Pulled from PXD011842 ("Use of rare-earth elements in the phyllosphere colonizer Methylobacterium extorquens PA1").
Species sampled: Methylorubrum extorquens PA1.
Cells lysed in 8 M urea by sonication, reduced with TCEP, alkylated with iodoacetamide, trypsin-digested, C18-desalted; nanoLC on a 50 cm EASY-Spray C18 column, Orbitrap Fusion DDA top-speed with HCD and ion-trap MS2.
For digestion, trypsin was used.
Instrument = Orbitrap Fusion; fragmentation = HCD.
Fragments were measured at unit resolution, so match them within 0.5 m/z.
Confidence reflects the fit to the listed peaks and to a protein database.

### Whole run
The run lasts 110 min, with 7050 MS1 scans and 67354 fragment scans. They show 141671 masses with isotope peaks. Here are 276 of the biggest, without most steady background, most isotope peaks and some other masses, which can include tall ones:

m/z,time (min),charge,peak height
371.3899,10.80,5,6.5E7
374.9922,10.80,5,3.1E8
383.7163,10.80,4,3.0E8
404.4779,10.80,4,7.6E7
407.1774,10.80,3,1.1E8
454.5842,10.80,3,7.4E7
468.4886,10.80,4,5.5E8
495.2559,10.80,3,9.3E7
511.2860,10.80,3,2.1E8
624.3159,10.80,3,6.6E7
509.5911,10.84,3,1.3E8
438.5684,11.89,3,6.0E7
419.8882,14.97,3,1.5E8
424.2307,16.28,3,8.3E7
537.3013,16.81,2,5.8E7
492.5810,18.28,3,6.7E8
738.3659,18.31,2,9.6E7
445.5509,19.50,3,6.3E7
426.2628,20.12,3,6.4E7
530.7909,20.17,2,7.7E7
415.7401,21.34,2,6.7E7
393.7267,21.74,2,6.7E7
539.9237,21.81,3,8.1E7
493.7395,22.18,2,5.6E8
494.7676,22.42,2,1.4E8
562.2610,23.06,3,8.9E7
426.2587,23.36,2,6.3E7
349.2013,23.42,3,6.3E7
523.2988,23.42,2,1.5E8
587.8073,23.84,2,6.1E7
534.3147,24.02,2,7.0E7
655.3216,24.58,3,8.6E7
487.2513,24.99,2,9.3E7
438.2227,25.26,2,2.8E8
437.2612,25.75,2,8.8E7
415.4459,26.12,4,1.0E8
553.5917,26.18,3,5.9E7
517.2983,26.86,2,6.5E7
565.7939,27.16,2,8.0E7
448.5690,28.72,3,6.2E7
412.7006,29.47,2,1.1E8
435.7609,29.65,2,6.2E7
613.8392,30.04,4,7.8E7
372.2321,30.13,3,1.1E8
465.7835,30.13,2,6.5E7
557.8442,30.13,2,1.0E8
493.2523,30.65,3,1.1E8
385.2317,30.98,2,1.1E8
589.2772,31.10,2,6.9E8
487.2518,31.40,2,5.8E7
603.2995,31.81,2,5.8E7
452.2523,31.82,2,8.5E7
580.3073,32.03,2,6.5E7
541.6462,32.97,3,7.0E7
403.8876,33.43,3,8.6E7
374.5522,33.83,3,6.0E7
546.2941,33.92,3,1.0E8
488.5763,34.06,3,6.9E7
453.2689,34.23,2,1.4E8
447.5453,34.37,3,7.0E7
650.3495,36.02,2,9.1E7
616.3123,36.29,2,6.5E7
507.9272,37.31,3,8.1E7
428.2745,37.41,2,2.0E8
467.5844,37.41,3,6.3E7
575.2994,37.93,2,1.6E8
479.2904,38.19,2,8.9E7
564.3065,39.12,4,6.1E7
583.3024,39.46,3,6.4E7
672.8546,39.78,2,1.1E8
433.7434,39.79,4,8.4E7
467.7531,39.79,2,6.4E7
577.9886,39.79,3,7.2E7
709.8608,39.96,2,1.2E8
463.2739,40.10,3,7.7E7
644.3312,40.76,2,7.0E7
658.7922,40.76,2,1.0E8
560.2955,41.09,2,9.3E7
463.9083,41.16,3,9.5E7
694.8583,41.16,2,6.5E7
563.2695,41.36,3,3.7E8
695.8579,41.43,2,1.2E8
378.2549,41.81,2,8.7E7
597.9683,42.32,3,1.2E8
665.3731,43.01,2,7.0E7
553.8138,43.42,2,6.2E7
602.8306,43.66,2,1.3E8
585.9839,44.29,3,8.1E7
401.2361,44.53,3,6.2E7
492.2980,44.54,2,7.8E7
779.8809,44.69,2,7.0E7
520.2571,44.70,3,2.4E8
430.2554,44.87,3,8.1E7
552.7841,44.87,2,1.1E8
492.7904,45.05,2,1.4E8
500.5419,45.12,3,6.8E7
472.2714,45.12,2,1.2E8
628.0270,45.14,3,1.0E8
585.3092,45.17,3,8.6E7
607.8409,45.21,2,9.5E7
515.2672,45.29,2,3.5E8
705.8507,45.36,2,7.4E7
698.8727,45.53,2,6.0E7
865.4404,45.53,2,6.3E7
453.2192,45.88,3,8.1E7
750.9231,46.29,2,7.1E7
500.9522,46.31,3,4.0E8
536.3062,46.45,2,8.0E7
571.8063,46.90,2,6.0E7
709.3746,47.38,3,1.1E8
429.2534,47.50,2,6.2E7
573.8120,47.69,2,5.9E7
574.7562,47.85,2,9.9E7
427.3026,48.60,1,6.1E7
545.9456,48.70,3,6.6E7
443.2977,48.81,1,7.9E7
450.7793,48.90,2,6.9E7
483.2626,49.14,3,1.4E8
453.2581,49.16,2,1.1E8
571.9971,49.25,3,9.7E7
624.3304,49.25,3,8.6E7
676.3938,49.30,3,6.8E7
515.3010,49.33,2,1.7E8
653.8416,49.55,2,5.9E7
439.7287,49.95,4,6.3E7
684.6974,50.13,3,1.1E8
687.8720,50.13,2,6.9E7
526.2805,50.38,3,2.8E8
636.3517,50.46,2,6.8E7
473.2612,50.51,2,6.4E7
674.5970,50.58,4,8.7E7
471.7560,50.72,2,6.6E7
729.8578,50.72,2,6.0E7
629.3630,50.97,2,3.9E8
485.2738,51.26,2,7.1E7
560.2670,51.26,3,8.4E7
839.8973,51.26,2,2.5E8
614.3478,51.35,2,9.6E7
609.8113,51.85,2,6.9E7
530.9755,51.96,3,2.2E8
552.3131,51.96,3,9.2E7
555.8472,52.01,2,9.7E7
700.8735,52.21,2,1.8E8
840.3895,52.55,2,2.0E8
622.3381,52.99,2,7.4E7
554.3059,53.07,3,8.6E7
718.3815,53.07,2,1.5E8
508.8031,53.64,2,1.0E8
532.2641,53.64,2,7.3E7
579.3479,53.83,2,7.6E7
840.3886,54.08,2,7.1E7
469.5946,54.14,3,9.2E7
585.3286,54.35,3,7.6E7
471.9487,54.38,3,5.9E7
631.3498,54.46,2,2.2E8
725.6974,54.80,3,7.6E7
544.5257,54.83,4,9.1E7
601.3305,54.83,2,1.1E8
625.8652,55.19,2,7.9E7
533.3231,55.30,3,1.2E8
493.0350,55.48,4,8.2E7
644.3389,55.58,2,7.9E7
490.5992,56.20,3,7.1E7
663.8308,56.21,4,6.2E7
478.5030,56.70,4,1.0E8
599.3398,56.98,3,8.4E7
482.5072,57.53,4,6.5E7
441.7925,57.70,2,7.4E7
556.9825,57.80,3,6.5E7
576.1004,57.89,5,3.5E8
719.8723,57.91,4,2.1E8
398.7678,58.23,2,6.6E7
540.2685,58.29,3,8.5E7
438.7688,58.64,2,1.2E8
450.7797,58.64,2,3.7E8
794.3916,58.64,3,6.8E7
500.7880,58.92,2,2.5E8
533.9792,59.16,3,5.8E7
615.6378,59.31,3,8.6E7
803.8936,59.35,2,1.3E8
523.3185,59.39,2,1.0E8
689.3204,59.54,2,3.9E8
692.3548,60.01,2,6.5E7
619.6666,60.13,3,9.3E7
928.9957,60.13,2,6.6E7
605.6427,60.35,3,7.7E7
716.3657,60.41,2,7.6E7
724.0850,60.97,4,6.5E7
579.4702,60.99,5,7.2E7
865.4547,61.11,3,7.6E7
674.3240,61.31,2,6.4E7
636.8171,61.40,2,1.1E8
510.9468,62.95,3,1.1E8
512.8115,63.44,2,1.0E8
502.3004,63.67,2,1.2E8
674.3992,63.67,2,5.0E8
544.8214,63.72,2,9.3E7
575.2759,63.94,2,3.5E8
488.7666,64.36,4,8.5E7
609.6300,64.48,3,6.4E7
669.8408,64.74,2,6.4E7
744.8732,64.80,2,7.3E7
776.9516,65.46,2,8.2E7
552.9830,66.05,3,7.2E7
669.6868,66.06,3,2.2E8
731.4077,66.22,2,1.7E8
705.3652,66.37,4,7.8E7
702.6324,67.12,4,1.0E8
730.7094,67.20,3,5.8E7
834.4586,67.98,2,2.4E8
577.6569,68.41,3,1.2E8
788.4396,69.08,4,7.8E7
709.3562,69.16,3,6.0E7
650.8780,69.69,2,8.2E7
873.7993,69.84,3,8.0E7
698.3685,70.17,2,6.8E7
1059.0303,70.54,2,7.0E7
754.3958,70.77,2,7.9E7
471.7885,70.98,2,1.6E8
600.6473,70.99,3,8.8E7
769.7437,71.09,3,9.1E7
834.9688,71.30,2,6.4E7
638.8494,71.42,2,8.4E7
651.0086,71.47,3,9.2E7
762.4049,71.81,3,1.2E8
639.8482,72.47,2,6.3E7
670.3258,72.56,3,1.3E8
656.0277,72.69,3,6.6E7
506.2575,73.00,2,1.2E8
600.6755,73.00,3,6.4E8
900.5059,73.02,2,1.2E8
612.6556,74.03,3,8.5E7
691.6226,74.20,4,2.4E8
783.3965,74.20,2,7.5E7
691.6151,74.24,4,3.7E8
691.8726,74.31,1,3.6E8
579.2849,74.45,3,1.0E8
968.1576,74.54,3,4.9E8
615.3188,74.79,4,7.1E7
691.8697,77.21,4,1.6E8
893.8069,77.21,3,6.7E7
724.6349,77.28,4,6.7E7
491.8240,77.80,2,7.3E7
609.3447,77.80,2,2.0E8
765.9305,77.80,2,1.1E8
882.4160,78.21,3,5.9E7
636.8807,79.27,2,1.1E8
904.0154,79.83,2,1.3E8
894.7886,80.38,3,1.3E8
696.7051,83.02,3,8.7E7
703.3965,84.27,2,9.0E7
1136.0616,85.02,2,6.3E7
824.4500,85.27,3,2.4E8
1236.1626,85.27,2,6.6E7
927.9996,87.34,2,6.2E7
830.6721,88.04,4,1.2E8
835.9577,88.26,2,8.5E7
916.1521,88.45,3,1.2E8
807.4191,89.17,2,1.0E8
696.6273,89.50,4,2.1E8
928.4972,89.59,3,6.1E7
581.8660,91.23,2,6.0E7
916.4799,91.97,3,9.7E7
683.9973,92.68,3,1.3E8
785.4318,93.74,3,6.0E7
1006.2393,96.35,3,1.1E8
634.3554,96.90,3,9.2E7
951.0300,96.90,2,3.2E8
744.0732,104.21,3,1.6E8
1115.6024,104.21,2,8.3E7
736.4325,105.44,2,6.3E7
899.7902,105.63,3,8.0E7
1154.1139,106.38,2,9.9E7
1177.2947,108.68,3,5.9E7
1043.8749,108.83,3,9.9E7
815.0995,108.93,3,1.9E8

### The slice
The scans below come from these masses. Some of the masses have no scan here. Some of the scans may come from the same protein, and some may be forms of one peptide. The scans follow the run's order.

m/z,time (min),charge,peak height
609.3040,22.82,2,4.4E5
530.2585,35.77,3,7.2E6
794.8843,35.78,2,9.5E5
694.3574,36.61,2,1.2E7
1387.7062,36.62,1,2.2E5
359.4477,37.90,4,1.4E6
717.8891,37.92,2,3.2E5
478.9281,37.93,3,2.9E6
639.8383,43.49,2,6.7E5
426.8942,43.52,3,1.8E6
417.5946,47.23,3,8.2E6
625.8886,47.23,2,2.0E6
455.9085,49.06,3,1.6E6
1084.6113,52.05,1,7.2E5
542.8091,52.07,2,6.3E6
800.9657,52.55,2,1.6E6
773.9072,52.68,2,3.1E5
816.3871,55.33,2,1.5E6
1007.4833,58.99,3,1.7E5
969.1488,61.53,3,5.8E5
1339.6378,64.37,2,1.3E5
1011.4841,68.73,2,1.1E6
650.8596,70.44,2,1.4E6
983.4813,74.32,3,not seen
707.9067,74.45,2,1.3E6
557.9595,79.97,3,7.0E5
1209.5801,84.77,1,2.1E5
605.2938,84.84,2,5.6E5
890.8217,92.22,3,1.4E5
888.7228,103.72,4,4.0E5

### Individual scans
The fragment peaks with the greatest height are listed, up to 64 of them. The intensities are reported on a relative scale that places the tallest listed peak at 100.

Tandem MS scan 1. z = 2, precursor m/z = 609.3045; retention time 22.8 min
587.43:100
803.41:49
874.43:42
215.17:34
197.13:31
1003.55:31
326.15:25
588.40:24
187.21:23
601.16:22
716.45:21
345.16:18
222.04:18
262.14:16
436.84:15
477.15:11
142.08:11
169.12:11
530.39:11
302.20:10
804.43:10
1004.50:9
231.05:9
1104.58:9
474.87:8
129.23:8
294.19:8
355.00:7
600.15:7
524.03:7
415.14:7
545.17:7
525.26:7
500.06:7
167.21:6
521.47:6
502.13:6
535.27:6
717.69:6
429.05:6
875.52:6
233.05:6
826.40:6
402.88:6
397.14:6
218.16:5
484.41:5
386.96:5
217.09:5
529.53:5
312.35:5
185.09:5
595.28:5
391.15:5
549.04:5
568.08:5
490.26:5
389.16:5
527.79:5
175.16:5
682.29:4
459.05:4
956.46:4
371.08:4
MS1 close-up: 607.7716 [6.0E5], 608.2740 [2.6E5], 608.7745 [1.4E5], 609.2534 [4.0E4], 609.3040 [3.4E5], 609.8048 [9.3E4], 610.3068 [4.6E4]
Proposed sequence: LTEASEPVESR 99%
Protein: Glycerophosphodiester phosphodiesterase (BK022_25955, A0A1S1NZT5, Methylorubrum extorquens)
Matched peaks: 175.16 -> y1 +R | 262.14 -> y2 +S | 391.15 -> y3 +E | 490.26 -> y4 +V | 587.43 -> y5 +P | 294.19 -> y5²⁺ | 716.45 -> y6 +E | 803.41 -> y7 +S | 874.43 -> y8 +A | 1003.55 -> y9 +E | 1104.58 -> y10 +T | 215.17 -> b2 +LT | 415.14 -> b4 +EA | 956.46 -> b9 | 197.13 -> b2-H2O | 326.15 -> b3-H2O | 484.41 -> b5-H2O | 187.21 -> a2 | 601.16 -> p-NH3²⁺ | 588.40 -> y5 M+1 | 804.43 -> y7 M+1 | 875.52 -> y8 M+1 | 1004.50 -> y9 M+1

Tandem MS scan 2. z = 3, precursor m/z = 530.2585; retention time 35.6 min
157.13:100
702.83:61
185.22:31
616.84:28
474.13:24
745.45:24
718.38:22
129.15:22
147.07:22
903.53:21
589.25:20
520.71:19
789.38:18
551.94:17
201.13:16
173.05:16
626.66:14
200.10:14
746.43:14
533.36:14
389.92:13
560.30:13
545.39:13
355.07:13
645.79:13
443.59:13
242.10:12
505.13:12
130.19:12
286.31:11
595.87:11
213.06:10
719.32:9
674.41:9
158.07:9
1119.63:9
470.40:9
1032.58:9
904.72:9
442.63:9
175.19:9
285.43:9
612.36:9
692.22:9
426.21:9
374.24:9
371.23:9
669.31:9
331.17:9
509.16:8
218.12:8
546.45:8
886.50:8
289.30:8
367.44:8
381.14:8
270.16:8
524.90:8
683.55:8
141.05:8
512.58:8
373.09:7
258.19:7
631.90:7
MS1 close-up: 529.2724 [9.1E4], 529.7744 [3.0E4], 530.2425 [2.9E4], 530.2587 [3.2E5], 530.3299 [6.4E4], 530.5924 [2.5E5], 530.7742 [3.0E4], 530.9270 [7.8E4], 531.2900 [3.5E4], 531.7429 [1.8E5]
Proposed sequence: ALGDLSENAEYHAAK 99%
Protein: Transcription elongation factor GreA (greA, A0A1S1P4F8, Methylorubrum extorquens)
Matched peaks: 147.07 -> y1 +K | 218.12 -> y2 +A | 289.30 -> y3 +A | 426.21 -> y4 +H | 589.25 -> y5 +Y | 718.38 -> y6 +E | 789.38 -> y7 +A | 903.53 -> y8 +N | 1032.58 -> y9 +E | 1119.63 -> y10 +S | 560.30 -> y10²⁺ | 616.84 -> y11²⁺ +L | 674.41 -> y12²⁺ +D | 702.83 -> y13²⁺ +G | 185.22 -> b2 +AL | 242.10 -> b3 +G | 470.40 -> b5 +DL | 129.15 -> y1-H2O | 200.10 -> y2-H2O | 201.13 -> y2-NH3 | 157.13 -> a2 | 719.32 -> y6 M+1 | 904.72 -> y8 M+1

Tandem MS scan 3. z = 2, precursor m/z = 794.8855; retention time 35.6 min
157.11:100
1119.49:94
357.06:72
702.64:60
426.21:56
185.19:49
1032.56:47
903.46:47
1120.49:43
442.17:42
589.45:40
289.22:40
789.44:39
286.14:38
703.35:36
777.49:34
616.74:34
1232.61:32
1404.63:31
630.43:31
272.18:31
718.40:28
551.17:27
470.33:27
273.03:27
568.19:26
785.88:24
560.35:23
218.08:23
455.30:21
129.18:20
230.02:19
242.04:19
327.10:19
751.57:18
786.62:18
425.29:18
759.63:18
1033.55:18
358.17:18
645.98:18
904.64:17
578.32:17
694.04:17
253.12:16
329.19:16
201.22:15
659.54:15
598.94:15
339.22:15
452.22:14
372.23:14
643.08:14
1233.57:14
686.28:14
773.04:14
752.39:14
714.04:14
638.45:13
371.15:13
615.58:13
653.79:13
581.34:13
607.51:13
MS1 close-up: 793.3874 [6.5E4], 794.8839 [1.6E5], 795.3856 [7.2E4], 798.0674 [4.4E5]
Same neutral mass as scan 2, at another charge and at about the same time. Shared peaks include scan 2's y5, y6, y7, y8, y9, y10, y10²⁺ and y11²⁺.
Proposed sequence: ALGDLSENAEYHAAK 99%
Protein: Transcription elongation factor GreA (greA, A0A1S1P4F8, Methylorubrum extorquens)
Matched peaks: 218.08 -> y2 +AK | 289.22 -> y3 +A | 426.21 -> y4 +H | 589.45 -> y5 +Y | 718.40 -> y6 +E | 789.44 -> y7 +A | 903.46 -> y8 +N | 1032.56 -> y9 +E | 1119.49 -> y10 +S | 560.35 -> y10²⁺ | 1232.61 -> y11 +L | 616.74 -> y11²⁺ | 1404.63 -> y13 +GD | 759.63 -> y14²⁺ +L | 185.19 -> b2 +AL | 242.04 -> b3 +G | 357.06 -> b4 +D | 470.33 -> b5 +L | 686.28 -> b7 +SE | 129.18 -> y1-H2O | 201.22 -> y2-NH3 | 272.18 -> y3-NH3 | 694.04 -> y13-H2O²⁺ | 339.22 -> b4-H2O | 157.11 -> a2 | 329.19 -> a4 | 452.22 -> b5-H2O or y8²⁺ | 785.88 -> p-H2O²⁺ | 358.17 -> b4 M+1 | 904.64 -> y8 M+1 | 1033.55 -> y9 M+1 | 1120.49 -> y10 M+1 | 1233.57 -> y11 M+1

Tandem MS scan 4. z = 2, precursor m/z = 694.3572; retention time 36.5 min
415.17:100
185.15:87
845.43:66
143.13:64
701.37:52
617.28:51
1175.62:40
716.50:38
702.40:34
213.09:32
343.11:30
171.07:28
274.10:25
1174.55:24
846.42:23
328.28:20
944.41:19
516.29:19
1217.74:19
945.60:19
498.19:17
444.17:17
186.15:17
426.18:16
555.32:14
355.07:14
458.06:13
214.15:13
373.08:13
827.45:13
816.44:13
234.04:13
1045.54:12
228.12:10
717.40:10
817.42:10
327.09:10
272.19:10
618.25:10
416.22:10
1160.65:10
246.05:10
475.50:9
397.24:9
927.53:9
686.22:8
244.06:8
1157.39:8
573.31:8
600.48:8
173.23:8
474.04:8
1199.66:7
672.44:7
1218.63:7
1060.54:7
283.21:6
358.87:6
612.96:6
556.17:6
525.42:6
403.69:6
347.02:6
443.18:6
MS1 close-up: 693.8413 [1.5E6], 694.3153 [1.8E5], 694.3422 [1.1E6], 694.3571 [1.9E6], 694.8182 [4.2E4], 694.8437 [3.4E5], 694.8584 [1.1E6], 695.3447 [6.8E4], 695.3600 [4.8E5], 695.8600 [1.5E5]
Proposed sequence: AVGDTVEVTTPGGGK 99%
Protein: Transcription elongation factor GreA (greA, A0A1S1P4F8, Methylorubrum extorquens)
Matched peaks: 415.17 -> y5 | 516.29 -> y6 +T | 617.28 -> y7 +T | 716.50 -> y8 +V | 358.87 -> y8²⁺ | 845.43 -> y9 +E | 944.41 -> y10 +V | 1045.54 -> y11 +T | 1160.65 -> y12 +D | 171.07 -> b2 +AV | 228.12 -> b3 +G | 343.11 -> b4 +D | 444.17 -> b5 +T | 672.44 -> b7 +VE | 244.06 -> y3-NH3 | 397.24 -> y5-H2O | 498.19 -> y6-H2O | 827.45 -> y9-H2O | 927.53 -> y10-NH3 | 1199.66 -> y13-H2O | 426.18 -> b5-H2O | 525.42 -> b6-H2O | 143.13 -> a2 | 618.25 -> y7 M+1 | 717.40 -> y8 M+1 | 846.42 -> y9 M+1

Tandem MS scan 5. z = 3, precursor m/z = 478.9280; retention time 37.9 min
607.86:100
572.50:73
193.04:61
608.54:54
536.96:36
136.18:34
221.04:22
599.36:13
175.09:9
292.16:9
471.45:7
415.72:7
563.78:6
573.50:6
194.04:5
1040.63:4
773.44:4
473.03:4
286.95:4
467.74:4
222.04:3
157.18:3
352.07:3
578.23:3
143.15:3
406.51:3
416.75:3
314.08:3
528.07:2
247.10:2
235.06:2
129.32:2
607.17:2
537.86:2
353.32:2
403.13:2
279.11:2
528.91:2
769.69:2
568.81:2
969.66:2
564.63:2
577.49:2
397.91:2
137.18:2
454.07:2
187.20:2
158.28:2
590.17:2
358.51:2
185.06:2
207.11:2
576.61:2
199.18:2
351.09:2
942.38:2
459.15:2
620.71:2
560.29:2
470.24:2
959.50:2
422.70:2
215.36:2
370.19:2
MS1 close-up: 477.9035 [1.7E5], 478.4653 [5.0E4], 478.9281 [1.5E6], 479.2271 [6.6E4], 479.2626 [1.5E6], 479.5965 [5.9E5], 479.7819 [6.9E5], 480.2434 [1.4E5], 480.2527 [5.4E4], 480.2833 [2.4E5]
Proposed sequence: GYAALEEELKRR 99%
Protein: Transcription elongation factor GreA (greA, A0A1S1P4F8, Methylorubrum extorquens)
Matched peaks: 175.09 -> y1 +R | 286.95 -> y4²⁺ +LKR | 415.72 -> y6²⁺ +EE | 959.50 -> y7 +E | 536.96 -> y8²⁺ +L | 607.86 -> y10²⁺ +AA | 221.04 -> b2 +GY | 292.16 -> b3 +A | 193.04 -> a2 | 572.50 -> y4 or y9²⁺ | 473.03 -> p-H2O³⁺ | 136.18 -> Y immonium

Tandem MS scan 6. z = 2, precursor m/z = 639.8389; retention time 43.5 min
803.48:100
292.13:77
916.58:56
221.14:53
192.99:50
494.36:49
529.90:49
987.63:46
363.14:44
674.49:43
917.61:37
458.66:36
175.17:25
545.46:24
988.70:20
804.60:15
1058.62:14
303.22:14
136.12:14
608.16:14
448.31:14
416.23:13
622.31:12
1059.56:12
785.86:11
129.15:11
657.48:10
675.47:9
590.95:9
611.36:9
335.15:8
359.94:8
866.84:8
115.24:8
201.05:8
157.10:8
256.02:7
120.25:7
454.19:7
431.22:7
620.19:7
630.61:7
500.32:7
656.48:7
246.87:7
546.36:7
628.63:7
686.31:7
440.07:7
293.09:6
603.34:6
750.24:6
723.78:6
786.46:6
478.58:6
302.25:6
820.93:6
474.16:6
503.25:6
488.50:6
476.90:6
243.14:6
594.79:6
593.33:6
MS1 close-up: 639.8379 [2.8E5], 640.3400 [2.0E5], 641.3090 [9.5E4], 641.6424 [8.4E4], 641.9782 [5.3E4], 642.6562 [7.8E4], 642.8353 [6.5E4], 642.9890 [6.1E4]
Relative to scan 5, the neutral mass is about 156.10 Da lighter. Recurring here: that scan's b2, b3 and y1. Moved by the same mass, divided by the ion's charge: that scan's y7 to 803.48 (y6 here), y8²⁺ to 458.66 (y7²⁺ here), y10²⁺ to 529.90 (y9²⁺ here).
Proposed sequence: GYAALEEELKR 99%
Protein: Transcription elongation factor GreA (greA, A0A1S1P4F8, Methylorubrum extorquens)
Matched peaks: 175.17 -> y1 +R | 303.22 -> y2 +K | 416.23 -> y3 +L | 545.46 -> y4 +E | 674.49 -> y5 +E | 803.48 -> y6 +E | 916.58 -> y7 +L | 458.66 -> y7²⁺ | 987.63 -> y8 +A | 494.36 -> y8²⁺ | 1058.62 -> y9 +A | 529.90 -> y9²⁺ | 611.36 -> y10²⁺ +Y | 221.14 -> b2 +GY | 292.13 -> b3 +A | 363.14 -> b4 +A | 157.10 -> y1-H2O | 656.48 -> y5-H2O | 657.48 -> y5-NH3 | 786.46 -> y6-NH3 | 335.15 -> a4 | 448.31 -> a5 | 136.12 -> Y immonium | 546.36 -> y4 M+1 | 675.47 -> y5 M+1 | 804.60 -> y6 M+1 | 917.61 -> y7 M+1 | 988.70 -> y8 M+1 | 1059.56 -> y9 M+1

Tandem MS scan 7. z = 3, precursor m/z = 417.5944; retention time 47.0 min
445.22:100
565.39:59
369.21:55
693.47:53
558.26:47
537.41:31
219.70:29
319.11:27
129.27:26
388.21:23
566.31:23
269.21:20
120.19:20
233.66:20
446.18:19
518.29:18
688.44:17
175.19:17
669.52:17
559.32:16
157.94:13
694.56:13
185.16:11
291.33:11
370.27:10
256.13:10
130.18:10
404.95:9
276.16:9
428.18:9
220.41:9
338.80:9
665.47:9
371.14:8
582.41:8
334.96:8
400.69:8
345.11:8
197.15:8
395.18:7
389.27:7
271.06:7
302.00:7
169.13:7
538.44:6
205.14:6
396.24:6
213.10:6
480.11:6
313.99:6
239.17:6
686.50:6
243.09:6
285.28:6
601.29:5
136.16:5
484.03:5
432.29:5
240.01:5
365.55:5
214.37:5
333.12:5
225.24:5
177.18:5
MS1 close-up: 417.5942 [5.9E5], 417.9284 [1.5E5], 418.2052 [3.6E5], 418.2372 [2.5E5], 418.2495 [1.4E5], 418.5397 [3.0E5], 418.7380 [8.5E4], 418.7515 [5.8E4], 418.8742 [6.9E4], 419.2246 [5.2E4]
Proposed sequence: VRLPVQLGGGVR 99%
Protein: 1-(5-phosphoribosyl)-5-[(5-phosphoribosylamino)methylideneamino] imidazole-4-carboxamide isomerase (hisA, A0A1S1P8S8, Methylorubrum extorquens)
Matched peaks: 175.19 -> y1 +R | 388.21 -> y4 +GGV | 445.22 -> y5 +G | 558.26 -> y6 +L | 686.50 -> y7 +Q | 256.13 -> b2 +VR | 369.21 -> b3 +L | 185.16 -> b3²⁺ | 233.66 -> b4²⁺ +P | 565.39 -> b5 +V | 693.47 -> b6 +Q | 432.29 -> b8²⁺ +LG | 428.18 -> y5-NH3 | 239.17 -> b2-NH3 | 537.41 -> a5 | 370.27 -> b3 M+1 | 389.27 -> y4 M+1 | 446.18 -> y5 M+1 | 559.32 -> y6 M+1 | 566.31 -> b5 M+1 | 694.56 -> b6 M+1

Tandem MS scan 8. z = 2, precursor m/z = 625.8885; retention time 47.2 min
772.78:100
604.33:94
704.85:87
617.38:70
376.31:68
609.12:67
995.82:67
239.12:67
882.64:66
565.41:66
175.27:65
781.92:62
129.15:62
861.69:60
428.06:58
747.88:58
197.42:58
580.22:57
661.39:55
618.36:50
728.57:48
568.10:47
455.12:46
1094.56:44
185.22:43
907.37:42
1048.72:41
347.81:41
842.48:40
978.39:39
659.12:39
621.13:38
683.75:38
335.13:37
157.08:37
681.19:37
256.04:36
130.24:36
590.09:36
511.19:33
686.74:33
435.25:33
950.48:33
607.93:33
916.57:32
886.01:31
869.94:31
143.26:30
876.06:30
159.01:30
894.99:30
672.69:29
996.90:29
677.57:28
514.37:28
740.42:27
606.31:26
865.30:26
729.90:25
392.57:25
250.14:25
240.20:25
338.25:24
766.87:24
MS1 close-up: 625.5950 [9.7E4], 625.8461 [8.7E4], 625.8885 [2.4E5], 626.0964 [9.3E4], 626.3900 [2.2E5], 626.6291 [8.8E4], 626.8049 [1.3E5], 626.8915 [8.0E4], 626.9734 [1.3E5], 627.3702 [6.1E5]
Same neutral mass as scan 7, at another charge and at about the same time. Recurring here: scan 7's b5, y1 and y7.
Proposed sequence: VRLPVQLGGGVR 90%
Protein: 1-(5-phosphoribosyl)-5-[(5-phosphoribosylamino)methylideneamino] imidazole-4-carboxamide isomerase (hisA, A0A1S1P8S8, Methylorubrum extorquens)
Matched peaks: 175.27 -> y1 +R | 686.74 -> y7 | 882.64 -> y9 +PV | 995.82 -> y10 +L | 565.41 -> b5 | 617.38 -> p-H2O²⁺ | 996.90 -> y10 M+1

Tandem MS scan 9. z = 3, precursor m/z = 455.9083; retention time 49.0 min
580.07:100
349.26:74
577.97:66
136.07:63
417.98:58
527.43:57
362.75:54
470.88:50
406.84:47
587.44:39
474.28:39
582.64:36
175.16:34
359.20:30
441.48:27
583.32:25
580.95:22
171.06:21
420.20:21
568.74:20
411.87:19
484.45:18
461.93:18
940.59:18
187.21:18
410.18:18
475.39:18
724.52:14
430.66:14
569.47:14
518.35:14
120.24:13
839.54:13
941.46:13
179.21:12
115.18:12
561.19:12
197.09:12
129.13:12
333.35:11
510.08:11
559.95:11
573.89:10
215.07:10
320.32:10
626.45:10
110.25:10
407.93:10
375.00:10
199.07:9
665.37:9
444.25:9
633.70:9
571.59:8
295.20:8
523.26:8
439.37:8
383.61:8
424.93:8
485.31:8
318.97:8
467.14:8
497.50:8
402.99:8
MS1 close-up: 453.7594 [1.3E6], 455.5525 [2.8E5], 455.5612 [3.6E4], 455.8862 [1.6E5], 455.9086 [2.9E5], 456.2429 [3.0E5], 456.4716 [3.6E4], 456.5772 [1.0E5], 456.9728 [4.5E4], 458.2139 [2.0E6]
Proposed sequence: GGPTLTDHLDALR 99%
Protein: RNA pseudouridine synthase (KEC54_15315, A0AAX3W931, Methylorubrum extorquens)
Matched peaks: 175.16 -> y1 +R | 359.20 -> y3 +AL | 474.28 -> y4 +D | 587.44 -> y5 +L | 724.52 -> y6 +H | 362.75 -> y6²⁺ | 839.54 -> y7 +D | 420.20 -> y7²⁺ | 940.59 -> y8 +T | 470.88 -> y8²⁺ | 577.97 -> y10²⁺ +TL | 626.45 -> y11²⁺ +P | 417.98 -> y11³⁺ | 115.18 -> b2 +GG | 295.20 -> b4-H2O | 527.43 -> y9²⁺ or b6 | 110.25 -> H immonium | 941.46 -> y8 M+1

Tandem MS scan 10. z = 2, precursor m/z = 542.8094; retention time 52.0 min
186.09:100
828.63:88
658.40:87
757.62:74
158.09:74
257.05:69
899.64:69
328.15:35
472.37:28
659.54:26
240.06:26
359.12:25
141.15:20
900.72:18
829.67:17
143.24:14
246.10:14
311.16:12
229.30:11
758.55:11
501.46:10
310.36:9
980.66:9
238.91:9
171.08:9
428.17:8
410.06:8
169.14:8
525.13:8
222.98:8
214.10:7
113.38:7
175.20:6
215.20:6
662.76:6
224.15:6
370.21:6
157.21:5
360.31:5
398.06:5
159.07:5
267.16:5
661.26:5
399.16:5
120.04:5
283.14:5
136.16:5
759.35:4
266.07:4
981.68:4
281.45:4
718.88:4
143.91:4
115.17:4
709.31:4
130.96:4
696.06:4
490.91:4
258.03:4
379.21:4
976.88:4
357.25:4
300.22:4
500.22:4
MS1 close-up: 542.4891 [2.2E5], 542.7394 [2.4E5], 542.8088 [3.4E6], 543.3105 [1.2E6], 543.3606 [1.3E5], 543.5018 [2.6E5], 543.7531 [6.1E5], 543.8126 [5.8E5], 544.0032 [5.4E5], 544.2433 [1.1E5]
Proposed sequence: NAAAVDAILAR 99%
Protein: 1-(5-phosphoribosyl)-5-[(5-phosphoribosylamino)methylideneamino] imidazole-4-carboxamide isomerase (hisA, A0A1S1P8S8, Methylorubrum extorquens)
Matched peaks: 175.20 -> y1 +R | 246.10 -> y2 +A | 359.12 -> y3 +L | 472.37 -> y4 +I | 658.40 -> y6 +DA | 757.62 -> y7 +V | 379.21 -> y7²⁺ | 828.63 -> y8 +A | 899.64 -> y9 +A | 186.09 -> b2 +NA | 257.05 -> b3 +A | 328.15 -> b4 +A | 157.21 -> y1-H2O | 169.14 -> b2-NH3 | 240.06 -> b3-NH3 | 311.16 -> b4-NH3 | 410.06 -> b5-NH3 | 525.13 -> b6-NH3 | 709.31 -> b8-NH3 | 158.09 -> a2 | 300.22 -> a4 | 229.30 -> a3 or y2-NH3 | 360.31 -> y3 M+1 | 659.54 -> y6 M+1 | 758.55 -> y7 M+1 | 829.67 -> y8 M+1 | 900.72 -> y9 M+1

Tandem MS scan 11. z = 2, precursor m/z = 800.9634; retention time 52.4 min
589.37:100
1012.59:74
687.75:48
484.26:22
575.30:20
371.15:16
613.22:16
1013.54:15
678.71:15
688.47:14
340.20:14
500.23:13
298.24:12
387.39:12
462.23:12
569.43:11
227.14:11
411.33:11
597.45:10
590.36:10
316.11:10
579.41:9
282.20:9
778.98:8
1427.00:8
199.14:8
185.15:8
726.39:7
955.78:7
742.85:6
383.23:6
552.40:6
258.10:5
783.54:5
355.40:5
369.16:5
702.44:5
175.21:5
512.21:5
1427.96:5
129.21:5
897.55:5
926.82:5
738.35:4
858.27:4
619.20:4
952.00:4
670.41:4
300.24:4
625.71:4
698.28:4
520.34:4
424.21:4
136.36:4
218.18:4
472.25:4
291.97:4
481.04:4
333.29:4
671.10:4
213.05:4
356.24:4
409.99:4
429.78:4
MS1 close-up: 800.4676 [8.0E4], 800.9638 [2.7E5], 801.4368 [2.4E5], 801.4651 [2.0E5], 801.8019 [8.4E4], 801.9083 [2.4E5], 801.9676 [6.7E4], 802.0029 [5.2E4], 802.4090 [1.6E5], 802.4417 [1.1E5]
Proposed sequence: VIIGTSAVRDPAFVR 99%
Protein: 1-(5-phosphoribosyl)-5-[(5-phosphoribosylamino)methylideneamino] imidazole-4-carboxamide isomerase (hisA, A0A1S1P8S8, Methylorubrum extorquens)
Matched peaks: 175.21 -> y1 +R | 589.37 -> y5 | 213.05 -> b2 +VI | 383.23 -> b4 +IG | 484.26 -> b5 +T | 897.55 -> b9 | 1012.59 -> b10 +D | 1427.00 -> b14 | 185.15 -> a2 | 298.24 -> a3 | 355.40 -> a4 | 590.36 -> y5 M+1 | 1013.54 -> b10 M+1 | 1427.96 -> b14 M+1

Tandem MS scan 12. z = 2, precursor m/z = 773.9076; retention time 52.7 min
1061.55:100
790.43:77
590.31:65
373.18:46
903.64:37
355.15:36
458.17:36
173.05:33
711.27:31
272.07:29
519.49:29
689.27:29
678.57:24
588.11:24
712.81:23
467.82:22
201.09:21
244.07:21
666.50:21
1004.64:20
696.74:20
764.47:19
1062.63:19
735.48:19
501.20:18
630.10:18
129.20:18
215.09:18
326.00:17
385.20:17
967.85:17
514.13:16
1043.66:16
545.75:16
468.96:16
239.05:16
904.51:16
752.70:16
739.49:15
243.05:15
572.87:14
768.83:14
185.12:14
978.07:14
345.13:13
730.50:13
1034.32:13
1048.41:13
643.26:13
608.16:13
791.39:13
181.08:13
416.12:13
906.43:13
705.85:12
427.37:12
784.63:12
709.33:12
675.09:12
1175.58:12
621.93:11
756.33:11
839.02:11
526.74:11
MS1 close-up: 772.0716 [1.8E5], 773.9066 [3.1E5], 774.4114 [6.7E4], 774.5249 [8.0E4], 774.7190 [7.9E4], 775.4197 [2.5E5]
Proposed sequence: TAAELGTLTVAGTGER 99%
Protein: Glycerophosphodiester phosphodiesterase (BK022_25955, A0A1S1NZT5, Methylorubrum extorquens)
Matched peaks: 519.49 -> y5 | 590.31 -> y6 +A | 689.27 -> y7 +V | 790.43 -> y8 +T | 903.64 -> y9 +L | 1004.64 -> y10 +T | 1061.55 -> y11 +G | 588.11 -> y12²⁺ +L | 173.05 -> b2 +TA | 244.07 -> b3 +A | 373.18 -> b4 +E | 501.20 -> y5-H2O | 355.15 -> b4-H2O | 739.49 -> b8-H2O | 345.13 -> a4 | 791.39 -> y8 M+1 | 904.51 -> y9 M+1 | 1062.63 -> y11 M+1

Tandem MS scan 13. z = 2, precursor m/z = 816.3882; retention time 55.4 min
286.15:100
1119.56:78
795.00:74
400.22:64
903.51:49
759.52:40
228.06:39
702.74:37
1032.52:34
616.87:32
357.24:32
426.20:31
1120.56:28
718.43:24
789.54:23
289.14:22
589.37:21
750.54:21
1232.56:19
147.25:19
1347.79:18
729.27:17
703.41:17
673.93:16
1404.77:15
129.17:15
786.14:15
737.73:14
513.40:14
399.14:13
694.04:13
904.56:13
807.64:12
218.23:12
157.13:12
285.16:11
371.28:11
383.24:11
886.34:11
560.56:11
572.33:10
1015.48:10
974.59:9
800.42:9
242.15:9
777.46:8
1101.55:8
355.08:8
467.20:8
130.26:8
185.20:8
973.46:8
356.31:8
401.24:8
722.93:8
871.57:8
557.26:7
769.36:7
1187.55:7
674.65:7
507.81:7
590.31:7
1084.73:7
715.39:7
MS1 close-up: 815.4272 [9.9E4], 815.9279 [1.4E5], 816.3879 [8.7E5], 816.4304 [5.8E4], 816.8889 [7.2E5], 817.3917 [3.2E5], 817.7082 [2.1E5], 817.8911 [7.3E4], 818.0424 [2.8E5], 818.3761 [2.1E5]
Relative to scan 3, this peptide measures about 43.01 Da heavier. Shared peaks include that scan's y8, y9, y10, y10²⁺, y11, y11²⁺, y13 and y14²⁺. Moved by the same mass: scan 3's b2 to 228.06, b3 to 285.16, b4 to 400.22, b5 to 513.40, b7 to 729.27.
Proposed sequence: (carb)-ALGDLSENAEYHAAK 85%; anything else 15%
Protein: Transcription elongation factor GreA (greA, A0A1S1P4F8, Methylorubrum extorquens)
Matched peaks: 147.25 -> y1 +K | 218.23 -> y2 +A | 289.14 -> y3 +A | 426.20 -> y4 +H | 589.37 -> y5 +Y | 718.43 -> y6 +E | 789.54 -> y7 +A | 903.51 -> y8 +N | 1032.52 -> y9 +E | 1119.56 -> y10 +S | 560.56 -> y10²⁺ | 1232.56 -> y11 +L | 616.87 -> y11²⁺ | 1347.79 -> y12 +D | 674.65 -> y12²⁺ | 1404.77 -> y13 +G | 702.74 -> y13²⁺ | 759.52 -> y14²⁺ +L | 228.06 -> b2 +(carb)-AL | 285.16 -> b3 +G | 400.22 -> b4 +D | 513.40 -> b5 +L | 729.27 -> b7 +SE | 129.17 -> y1-H2O | 507.81 -> y9-H2O²⁺ | 1101.55 -> y10-H2O | 694.04 -> y13-H2O²⁺ | 750.54 -> y14-H2O²⁺ | 572.33 -> a6 or y5-NH3 | 1015.48 -> y9-NH3 or a10 | 807.64 -> p-H2O²⁺ | 401.24 -> b4 M+1 | 590.31 -> y5 M+1 | 904.56 -> y8 M+1 | 1120.56 -> y10 M+1

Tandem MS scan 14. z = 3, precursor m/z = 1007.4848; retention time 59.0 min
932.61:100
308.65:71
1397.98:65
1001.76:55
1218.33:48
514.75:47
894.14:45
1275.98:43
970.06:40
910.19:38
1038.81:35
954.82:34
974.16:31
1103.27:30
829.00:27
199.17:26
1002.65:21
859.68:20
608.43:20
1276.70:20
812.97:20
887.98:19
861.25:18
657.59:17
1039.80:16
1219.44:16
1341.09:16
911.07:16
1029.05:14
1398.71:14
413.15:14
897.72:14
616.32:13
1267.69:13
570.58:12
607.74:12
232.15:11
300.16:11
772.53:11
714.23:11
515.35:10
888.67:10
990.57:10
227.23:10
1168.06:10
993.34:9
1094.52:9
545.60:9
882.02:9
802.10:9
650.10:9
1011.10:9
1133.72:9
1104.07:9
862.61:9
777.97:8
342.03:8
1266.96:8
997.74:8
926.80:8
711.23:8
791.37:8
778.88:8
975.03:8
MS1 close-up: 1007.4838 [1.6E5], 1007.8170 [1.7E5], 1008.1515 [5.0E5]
Proposed sequence: LLDEDTEEEKTYQLVGEPEADVREGR 99%
Protein: Transcription elongation factor GreA (greA, A0A1S1P4F8, Methylorubrum extorquens)
Matched peaks: 232.15 -> y2 +GR | 616.32 -> y5 +VRE | 308.65 -> y5²⁺ | 514.75 -> y9²⁺ | 607.74 -> y11²⁺ +GE | 657.59 -> y12²⁺ +V | 777.97 -> y14²⁺ +QL | 859.68 -> y15²⁺ +Y | 910.19 -> y16²⁺ +T | 974.16 -> y17²⁺ +K | 1038.81 -> y18²⁺ +E | 1103.27 -> y19²⁺ +E | 1218.33 -> y21²⁺ +TE | 1275.98 -> y22²⁺ +D | 894.14 -> y23³⁺ +E | 1397.98 -> y24²⁺ +D | 970.06 -> y25³⁺ +L | 227.23 -> b2 +LL | 342.03 -> b3 +D | 932.61 -> b16²⁺ | 199.17 -> a2 | 714.23 -> y13²⁺ or y6-NH3 | 1001.76 -> p-H2O³⁺

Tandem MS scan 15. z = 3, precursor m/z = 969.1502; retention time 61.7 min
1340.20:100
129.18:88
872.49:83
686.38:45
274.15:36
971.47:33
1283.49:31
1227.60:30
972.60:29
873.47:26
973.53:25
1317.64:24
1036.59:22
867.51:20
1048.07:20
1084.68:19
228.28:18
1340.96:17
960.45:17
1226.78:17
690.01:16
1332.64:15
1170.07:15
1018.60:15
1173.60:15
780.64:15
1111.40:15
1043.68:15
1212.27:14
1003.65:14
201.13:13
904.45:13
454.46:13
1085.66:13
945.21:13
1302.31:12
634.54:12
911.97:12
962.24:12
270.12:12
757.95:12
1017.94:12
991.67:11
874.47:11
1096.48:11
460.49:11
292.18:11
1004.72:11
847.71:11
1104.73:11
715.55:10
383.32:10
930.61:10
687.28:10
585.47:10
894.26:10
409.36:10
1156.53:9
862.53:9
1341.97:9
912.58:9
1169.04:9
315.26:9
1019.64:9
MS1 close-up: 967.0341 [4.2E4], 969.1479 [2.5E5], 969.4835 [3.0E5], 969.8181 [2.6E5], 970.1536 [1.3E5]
Proposed sequence: VKLLDEDTEEEKTYQLVGEPEADVR 99%
Protein: Transcription elongation factor GreA (greA, A0A1S1P4F8, Methylorubrum extorquens)
Matched peaks: 274.15 -> y2 +VR | 460.49 -> y4 +AD | 686.38 -> y6 +PE | 872.49 -> y8 +GE | 971.47 -> y9 +V | 1084.68 -> y10 +L | 867.51 -> y15²⁺ | 1104.73 -> y19²⁺ | 1169.04 -> y20²⁺ +E | 1226.78 -> y21²⁺ +D | 1283.49 -> y22²⁺ +L | 228.28 -> b2 +VK | 454.46 -> b4 +LL | 1043.68 -> b9 | 715.55 -> b12²⁺ +EEK | 847.71 -> b14²⁺ +TY | 1017.94 -> b17²⁺ +QLV | 687.28 -> y6 M+1 | 873.47 -> y8 M+1 | 1085.66 -> y10 M+1

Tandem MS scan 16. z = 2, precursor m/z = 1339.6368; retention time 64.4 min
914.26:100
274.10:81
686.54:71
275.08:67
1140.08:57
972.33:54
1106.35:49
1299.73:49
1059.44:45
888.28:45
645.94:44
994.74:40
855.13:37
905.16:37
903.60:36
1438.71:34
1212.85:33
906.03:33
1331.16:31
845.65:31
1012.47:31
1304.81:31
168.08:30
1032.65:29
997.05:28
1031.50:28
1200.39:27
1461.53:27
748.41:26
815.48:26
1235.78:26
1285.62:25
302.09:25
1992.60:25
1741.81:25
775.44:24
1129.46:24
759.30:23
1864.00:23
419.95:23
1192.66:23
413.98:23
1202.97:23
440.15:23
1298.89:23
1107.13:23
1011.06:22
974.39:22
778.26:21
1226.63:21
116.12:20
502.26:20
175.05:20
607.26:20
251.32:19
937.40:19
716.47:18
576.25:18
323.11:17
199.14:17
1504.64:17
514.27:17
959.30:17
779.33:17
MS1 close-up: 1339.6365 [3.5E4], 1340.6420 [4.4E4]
Compared with scan 15, this peptide measures about 227.17 Da lighter. The peaks in common include that scan's y2, y6 and y21²⁺.
Proposed sequence: LLDEDTEEEKTYQLVGEPEADVR 90%
Protein: Transcription elongation factor GreA (greA, A0A1S1P4F8, Methylorubrum extorquens)
Matched peaks: 175.05 -> y1 +R | 274.10 -> y2 +V | 686.54 -> y6 | 815.48 -> y7 +E | 1212.85 -> y11 | 607.26 -> y11²⁺ | 1226.63 -> y21²⁺ | 1864.00 -> b16 | 1285.62 -> b11-H2O | 199.14 -> a2

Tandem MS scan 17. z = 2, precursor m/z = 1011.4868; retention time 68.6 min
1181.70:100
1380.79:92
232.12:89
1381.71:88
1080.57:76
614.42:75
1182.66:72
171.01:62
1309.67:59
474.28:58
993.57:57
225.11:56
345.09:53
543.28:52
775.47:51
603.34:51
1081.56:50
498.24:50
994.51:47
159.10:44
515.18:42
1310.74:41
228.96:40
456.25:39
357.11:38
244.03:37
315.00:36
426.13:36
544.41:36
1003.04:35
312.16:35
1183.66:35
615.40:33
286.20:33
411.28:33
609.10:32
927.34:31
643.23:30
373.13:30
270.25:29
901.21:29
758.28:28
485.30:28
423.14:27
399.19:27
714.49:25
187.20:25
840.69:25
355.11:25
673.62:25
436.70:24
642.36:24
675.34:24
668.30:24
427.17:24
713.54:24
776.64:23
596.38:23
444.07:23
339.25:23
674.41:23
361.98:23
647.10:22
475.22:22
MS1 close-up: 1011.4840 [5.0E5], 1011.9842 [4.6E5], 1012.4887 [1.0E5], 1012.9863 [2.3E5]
Proposed sequence: VAVEGWAQTSSMTAEELGR 99%
Protein: 1-(5-phosphoribosyl)-5-[(5-phosphoribosylamino)methylideneamino] imidazole-4-carboxamide isomerase (hisA, A0A1S1P8S8, Methylorubrum extorquens)
Matched peaks: 232.12 -> y2 +GR | 474.28 -> y4 +EL | 603.34 -> y5 +E | 674.41 -> y6 +A | 775.47 -> y7 +T | 993.57 -> y9 +SM | 1080.57 -> y10 +S | 1181.70 -> y11 +T | 1309.67 -> y12 +Q | 1380.79 -> y13 +A | 270.25 -> b3 +VAV | 399.19 -> b4 +E | 456.25 -> b5 +G | 642.36 -> b6 +W | 713.54 -> b7 +A | 159.10 -> W immonium | 475.22 -> y4 M+1 | 776.64 -> y7 M+1 | 1081.56 -> y10 M+1 | 1182.66 -> y11 M+1 | 1310.74 -> y12 M+1 | 1381.71 -> y13 M+1

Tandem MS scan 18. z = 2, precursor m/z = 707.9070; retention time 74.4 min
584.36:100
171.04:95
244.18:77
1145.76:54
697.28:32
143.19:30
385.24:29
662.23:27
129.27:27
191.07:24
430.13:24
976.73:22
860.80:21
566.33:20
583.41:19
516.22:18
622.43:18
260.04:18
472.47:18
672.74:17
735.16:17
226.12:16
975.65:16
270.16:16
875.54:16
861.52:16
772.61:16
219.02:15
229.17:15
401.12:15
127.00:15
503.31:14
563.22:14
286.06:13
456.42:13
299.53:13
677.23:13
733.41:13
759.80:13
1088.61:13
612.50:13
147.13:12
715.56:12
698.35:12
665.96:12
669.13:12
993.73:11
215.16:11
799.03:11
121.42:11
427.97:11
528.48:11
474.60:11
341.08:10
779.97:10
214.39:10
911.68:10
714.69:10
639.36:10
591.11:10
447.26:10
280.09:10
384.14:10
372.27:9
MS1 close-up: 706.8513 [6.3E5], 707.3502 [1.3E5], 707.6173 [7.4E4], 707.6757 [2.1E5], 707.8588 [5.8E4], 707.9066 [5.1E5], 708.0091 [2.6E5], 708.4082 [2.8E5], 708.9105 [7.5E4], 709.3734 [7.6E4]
Proposed sequence: VAVGLDYLGAAPIR 99%
Protein: Transglutaminase (BK022_10310, A0A1S1P161, Methylorubrum extorquens)
Matched peaks: 385.24 -> y3 +PIR | 456.42 -> y4 +A | 584.36 -> y6 +GA | 697.28 -> y7 +L | 975.65 -> y9 +DY | 1088.61 -> y10 +L | 1145.76 -> y11 +G | 171.04 -> b2 +VA | 270.16 -> b3 +V | 566.33 -> y6-H2O | 143.19 -> a2 | 698.35 -> y7 M+1

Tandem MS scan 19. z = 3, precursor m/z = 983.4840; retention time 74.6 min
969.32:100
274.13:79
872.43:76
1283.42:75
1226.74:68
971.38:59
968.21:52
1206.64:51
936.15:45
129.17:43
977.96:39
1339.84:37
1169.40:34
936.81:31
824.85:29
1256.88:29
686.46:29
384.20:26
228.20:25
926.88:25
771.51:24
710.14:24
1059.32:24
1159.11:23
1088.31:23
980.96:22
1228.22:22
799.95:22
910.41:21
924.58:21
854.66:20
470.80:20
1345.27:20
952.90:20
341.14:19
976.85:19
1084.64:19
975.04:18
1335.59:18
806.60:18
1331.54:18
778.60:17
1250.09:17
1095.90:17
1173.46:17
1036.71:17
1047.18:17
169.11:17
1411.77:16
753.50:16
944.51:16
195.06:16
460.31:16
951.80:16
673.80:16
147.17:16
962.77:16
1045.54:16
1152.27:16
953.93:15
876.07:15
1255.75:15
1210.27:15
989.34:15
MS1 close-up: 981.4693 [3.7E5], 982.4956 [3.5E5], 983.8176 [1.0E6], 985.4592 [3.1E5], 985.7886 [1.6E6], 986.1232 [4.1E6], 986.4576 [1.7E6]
Proposed sequence: VK(carb)LLDEDTEEEKTYQLVGEPEADVR 30%; (carb)-VKLLDEDTEEEKTYQLVGEPEADVR 15%; VKLLDEDTEEEK(carb)TYQLVGEPEADVR 5%; anything else 50%
The doubt is over which residue is modified.
Protein: Transcription elongation factor GreA (greA, A0A1S1P4F8, Methylorubrum extorquens), if the peptide is right
Matched peaks, taking the likeliest candidate: 274.13 -> y2 +VR | 195.06 -> y3²⁺ +D | 460.31 -> y4 +A | 686.46 -> y6 +PE | 872.43 -> y8 +GE | 971.38 -> y9 +V | 1084.64 -> y10 +L | 1047.18 -> y18²⁺ | 1169.40 -> y20²⁺ +ED | 1226.74 -> y21²⁺ +D | 1283.42 -> y22²⁺ +L | 1339.84 -> y23²⁺ +L | 384.20 -> b3 +VK(carb)L | 989.34 -> b16²⁺

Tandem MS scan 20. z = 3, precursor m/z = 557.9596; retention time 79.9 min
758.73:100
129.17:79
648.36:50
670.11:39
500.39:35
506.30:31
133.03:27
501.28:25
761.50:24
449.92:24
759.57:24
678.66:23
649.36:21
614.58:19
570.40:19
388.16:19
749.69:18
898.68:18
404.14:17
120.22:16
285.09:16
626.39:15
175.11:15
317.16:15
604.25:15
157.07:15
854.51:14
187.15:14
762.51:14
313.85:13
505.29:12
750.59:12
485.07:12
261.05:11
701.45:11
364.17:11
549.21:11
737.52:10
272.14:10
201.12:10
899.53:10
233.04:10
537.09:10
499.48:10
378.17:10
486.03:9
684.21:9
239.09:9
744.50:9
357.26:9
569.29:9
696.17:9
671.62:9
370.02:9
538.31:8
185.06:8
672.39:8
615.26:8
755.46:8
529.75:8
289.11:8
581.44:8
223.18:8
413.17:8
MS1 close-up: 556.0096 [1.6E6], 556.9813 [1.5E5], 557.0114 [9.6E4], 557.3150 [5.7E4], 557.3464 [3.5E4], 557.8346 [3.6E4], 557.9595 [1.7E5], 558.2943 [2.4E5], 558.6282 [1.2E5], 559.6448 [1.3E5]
Proposed sequence: GVC(cam)QDLTHIFLAAAR 99%
Protein: Transglutaminase (BK022_10310, A0A1S1P161, Methylorubrum extorquens)
Matched peaks: 175.11 -> y1 +R | 501.28 -> y5 | 648.36 -> y6 +F | 761.50 -> y7 +I | 449.92 -> y8²⁺ +H | 500.39 -> y9²⁺ +T | 614.58 -> y11²⁺ +DL | 758.73 -> y13²⁺ +C(cam)Q | 506.30 -> y13³⁺ | 157.07 -> b2 +GV | 129.17 -> a2 | 289.11 -> a3 | 317.16 -> y3 or b3 | 388.16 -> y4 or b7²⁺ | 678.66 -> y12²⁺ or b12²⁺ | 120.22 -> F immonium | 649.36 -> y6 M+1 | 762.51 -> y7 M+1

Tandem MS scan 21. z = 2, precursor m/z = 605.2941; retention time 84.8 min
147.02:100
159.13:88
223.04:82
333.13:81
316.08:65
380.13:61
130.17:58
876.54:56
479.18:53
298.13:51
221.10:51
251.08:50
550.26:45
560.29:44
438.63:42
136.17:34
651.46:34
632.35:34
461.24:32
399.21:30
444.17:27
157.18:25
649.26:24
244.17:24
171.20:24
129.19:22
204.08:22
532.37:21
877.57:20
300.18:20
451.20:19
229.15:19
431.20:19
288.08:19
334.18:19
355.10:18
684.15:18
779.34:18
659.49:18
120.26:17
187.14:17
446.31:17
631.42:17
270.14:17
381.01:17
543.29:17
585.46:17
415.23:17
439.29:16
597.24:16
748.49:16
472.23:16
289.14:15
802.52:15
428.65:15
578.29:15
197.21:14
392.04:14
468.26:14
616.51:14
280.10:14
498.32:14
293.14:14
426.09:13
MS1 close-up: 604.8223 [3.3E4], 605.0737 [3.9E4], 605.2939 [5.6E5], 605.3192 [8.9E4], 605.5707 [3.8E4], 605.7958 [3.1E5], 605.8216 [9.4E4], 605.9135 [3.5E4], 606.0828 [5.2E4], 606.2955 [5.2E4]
Proposed sequence: SYEVVAVEWGA 99%
Protein: Transcription elongation factor GreA (greA, A0A1S1P4F8, Methylorubrum extorquens)
Matched peaks: 147.02 -> y2 +GA | 333.13 -> y3 +W | 632.35 -> y6 +AVE | 251.08 -> b2 +SY | 380.13 -> b3 +E | 479.18 -> b4 +V | 578.29 -> b5 +V | 649.26 -> b6 +A | 748.49 -> b7 +V | 444.17 -> y4-H2O | 543.29 -> y5-H2O | 461.24 -> b4-H2O | 560.29 -> b5-H2O | 223.04 -> a2 | 451.20 -> a4 | 136.17 -> Y immonium | 159.13 -> W immonium | 381.01 -> b3 M+1

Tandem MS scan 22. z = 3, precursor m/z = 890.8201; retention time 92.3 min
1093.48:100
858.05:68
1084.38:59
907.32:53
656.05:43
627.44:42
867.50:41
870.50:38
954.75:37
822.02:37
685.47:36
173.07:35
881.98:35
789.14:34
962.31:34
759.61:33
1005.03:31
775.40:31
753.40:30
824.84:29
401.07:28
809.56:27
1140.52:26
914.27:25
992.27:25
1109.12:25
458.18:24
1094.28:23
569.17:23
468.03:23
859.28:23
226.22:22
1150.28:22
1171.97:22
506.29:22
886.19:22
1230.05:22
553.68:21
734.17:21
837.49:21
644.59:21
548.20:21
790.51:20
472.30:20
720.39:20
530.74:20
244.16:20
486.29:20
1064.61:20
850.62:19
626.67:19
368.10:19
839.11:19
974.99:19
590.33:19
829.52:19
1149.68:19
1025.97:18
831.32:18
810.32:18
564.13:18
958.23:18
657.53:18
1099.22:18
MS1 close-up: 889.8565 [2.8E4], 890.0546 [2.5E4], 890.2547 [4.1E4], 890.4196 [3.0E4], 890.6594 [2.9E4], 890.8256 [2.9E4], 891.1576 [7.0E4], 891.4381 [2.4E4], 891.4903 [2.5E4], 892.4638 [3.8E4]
Compared with scan 12, this peptide measures about 1123.64 Da heavier. The peaks in common include that scan's b2 and b3. Moved by the same mass, divided by the ion's charge: scan 12's y12²⁺ to 1149.68 (y22²⁺ here).
Proposed sequence: TAAELGTLTVAGTGERIPTLPDFLAR 90%
Protein: Glycerophosphodiester phosphodiesterase (BK022_25955, A0A1S1NZT5, Methylorubrum extorquens)
Matched peaks: 506.29 -> y4 | 831.32 -> y7 +LPD | 907.32 -> y17²⁺ | 1064.61 -> y20²⁺ +TLT | 1093.48 -> y21²⁺ +G | 1149.68 -> y22²⁺ +L | 173.07 -> b2 +TA | 244.16 -> b3 +A | 486.29 -> b5 +EL | 1025.97 -> b21²⁺

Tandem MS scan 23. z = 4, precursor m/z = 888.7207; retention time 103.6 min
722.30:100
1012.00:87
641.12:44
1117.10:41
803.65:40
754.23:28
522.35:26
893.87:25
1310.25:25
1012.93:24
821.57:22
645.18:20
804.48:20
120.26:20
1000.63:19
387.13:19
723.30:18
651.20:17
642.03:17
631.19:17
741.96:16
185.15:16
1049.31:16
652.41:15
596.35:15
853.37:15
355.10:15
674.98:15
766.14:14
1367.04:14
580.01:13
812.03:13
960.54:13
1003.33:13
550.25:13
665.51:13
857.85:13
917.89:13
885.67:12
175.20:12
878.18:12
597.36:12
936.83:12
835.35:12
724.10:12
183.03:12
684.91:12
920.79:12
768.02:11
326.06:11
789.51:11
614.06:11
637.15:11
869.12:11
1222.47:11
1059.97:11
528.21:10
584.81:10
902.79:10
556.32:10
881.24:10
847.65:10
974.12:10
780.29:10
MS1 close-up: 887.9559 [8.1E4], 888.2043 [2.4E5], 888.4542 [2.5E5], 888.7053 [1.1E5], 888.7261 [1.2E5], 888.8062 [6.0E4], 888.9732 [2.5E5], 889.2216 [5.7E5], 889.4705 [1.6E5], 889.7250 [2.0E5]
Proposed sequence: LKANRPAGDFPLPEVPTFAPLVGDDLVAEFAER 90%
Protein: a variant or close relative of LUD domain-containing protein (KEC54_14755, A0AAX3W8V6, Methylorubrum extorquens)
Matched peaks: 175.20 -> y1 +R | 522.35 -> y4 +FAE | 651.20 -> y5 +E | 722.30 -> y6 +A | 821.57 -> y7 +V | 1049.31 -> y9 +DL | 766.14 -> y14²⁺ | 974.12 -> y18²⁺ | 641.12 -> b12²⁺ | 803.65 -> b15²⁺ +PEV | 902.79 -> b17²⁺ +PT | 1012.00 -> b19²⁺ +FA | 674.98 -> b19³⁺ | 1117.10 -> b21²⁺ +PL | 835.35 -> b24³⁺ +VGD | 1059.97 -> b20²⁺ or b30³⁺ | 723.30 -> y6 M+1

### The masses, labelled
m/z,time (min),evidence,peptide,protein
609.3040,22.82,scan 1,LTEASEPVESR,Glycerophosphodiester phosphodiesterase (A0A1S1NZT5)
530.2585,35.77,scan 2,ALGDLSENAEYHAAK,greA
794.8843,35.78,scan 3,ALGDLSENAEYHAAK,greA
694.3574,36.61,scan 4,AVGDTVEVTTPGGGK,greA
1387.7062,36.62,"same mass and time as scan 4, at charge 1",AVGDTVEVTTPGGGK,greA
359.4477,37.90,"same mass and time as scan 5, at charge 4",GYAALEEELKRR,greA
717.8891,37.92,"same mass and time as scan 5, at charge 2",GYAALEEELKRR,greA
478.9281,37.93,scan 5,GYAALEEELKRR,greA
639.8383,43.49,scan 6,GYAALEEELKR,greA
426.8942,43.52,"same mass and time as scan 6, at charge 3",GYAALEEELKR,greA
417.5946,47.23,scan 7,VRLPVQLGGGVR,hisA
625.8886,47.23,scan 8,VRLPVQLGGGVR,hisA
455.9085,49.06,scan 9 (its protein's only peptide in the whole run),GGPTLTDHLDALR,RNA pseudouridine synthase (A0AAX3W931) (rests on one peptide)
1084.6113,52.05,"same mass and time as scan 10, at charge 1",NAAAVDAILAR,hisA
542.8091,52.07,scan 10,NAAAVDAILAR,hisA
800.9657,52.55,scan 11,VIIGTSAVRDPAFVR,hisA
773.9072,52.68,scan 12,TAAELGTLTVAGTGER,Glycerophosphodiester phosphodiesterase (A0A1S1NZT5)
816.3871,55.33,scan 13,(carb)-ALGDLSENAEYHAAK,greA
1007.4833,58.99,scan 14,LLDEDTEEEKTYQLVGEPEADVREGR,greA
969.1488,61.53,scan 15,VKLLDEDTEEEKTYQLVGEPEADVR,greA
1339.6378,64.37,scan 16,LLDEDTEEEKTYQLVGEPEADVR,greA
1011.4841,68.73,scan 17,VAVEGWAQTSSMTAEELGR,hisA
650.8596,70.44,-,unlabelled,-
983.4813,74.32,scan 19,VK(carb)LLDEDTEEEKTYQLVGEPEADVR (only a guess),"greA, if the peptide is right"
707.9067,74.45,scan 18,VAVGLDYLGAAPIR,Transglutaminase (A0A1S1P161)
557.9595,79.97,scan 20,GVC(cam)QDLTHIFLAAAR,Transglutaminase (A0A1S1P161)
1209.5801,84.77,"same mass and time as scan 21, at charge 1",SYEVVAVEWGA,greA
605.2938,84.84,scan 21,SYEVVAVEWGA,greA
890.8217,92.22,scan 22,TAAELGTLTVAGTGERIPTLPDFLAR,Glycerophosphodiester phosphodiesterase (A0A1S1NZT5)
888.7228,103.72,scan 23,LKANRPAGDFPLPEVPTFAPLVGDDLVAEFAER,a variant or close relative of LUD domain-containing protein (A0AAX3W8V6)

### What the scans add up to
- Scans 1, 12 and 22: 3 peptides of Glycerophosphodiester phosphodiesterase (BK022_25955, A0A1S1NZT5, Methylorubrum extorquens). These scans cover residues 70-106 of its 253 residues.
- Scans 2, 3, 4, 5, 6, 13, 14, 15, 16 and 21: 8 peptides of Transcription elongation factor GreA (greA, A0A1S1P4F8, Methylorubrum extorquens). These scans cover residues 12-23, 40-54, 93-120 and 135-160 of its 160 residues. Scan 19 may belong here too.
- Scans 7, 8, 10, 11 and 17: 4 peptides of 1-(5-phosphoribosyl)-5-[(5-phosphoribosylamino)methylideneamino] imidazole-4-carboxamide isomerase (hisA, A0A1S1P8S8, Methylorubrum extorquens). These scans cover residues 62-84, 100-114 and 135-153 of its 255 residues.
- Scans 18 and 20: 2 peptides of Transglutaminase (BK022_10310, A0A1S1P161, Methylorubrum extorquens). These scans cover residues 166-180 and 236-249 of its 286 residues.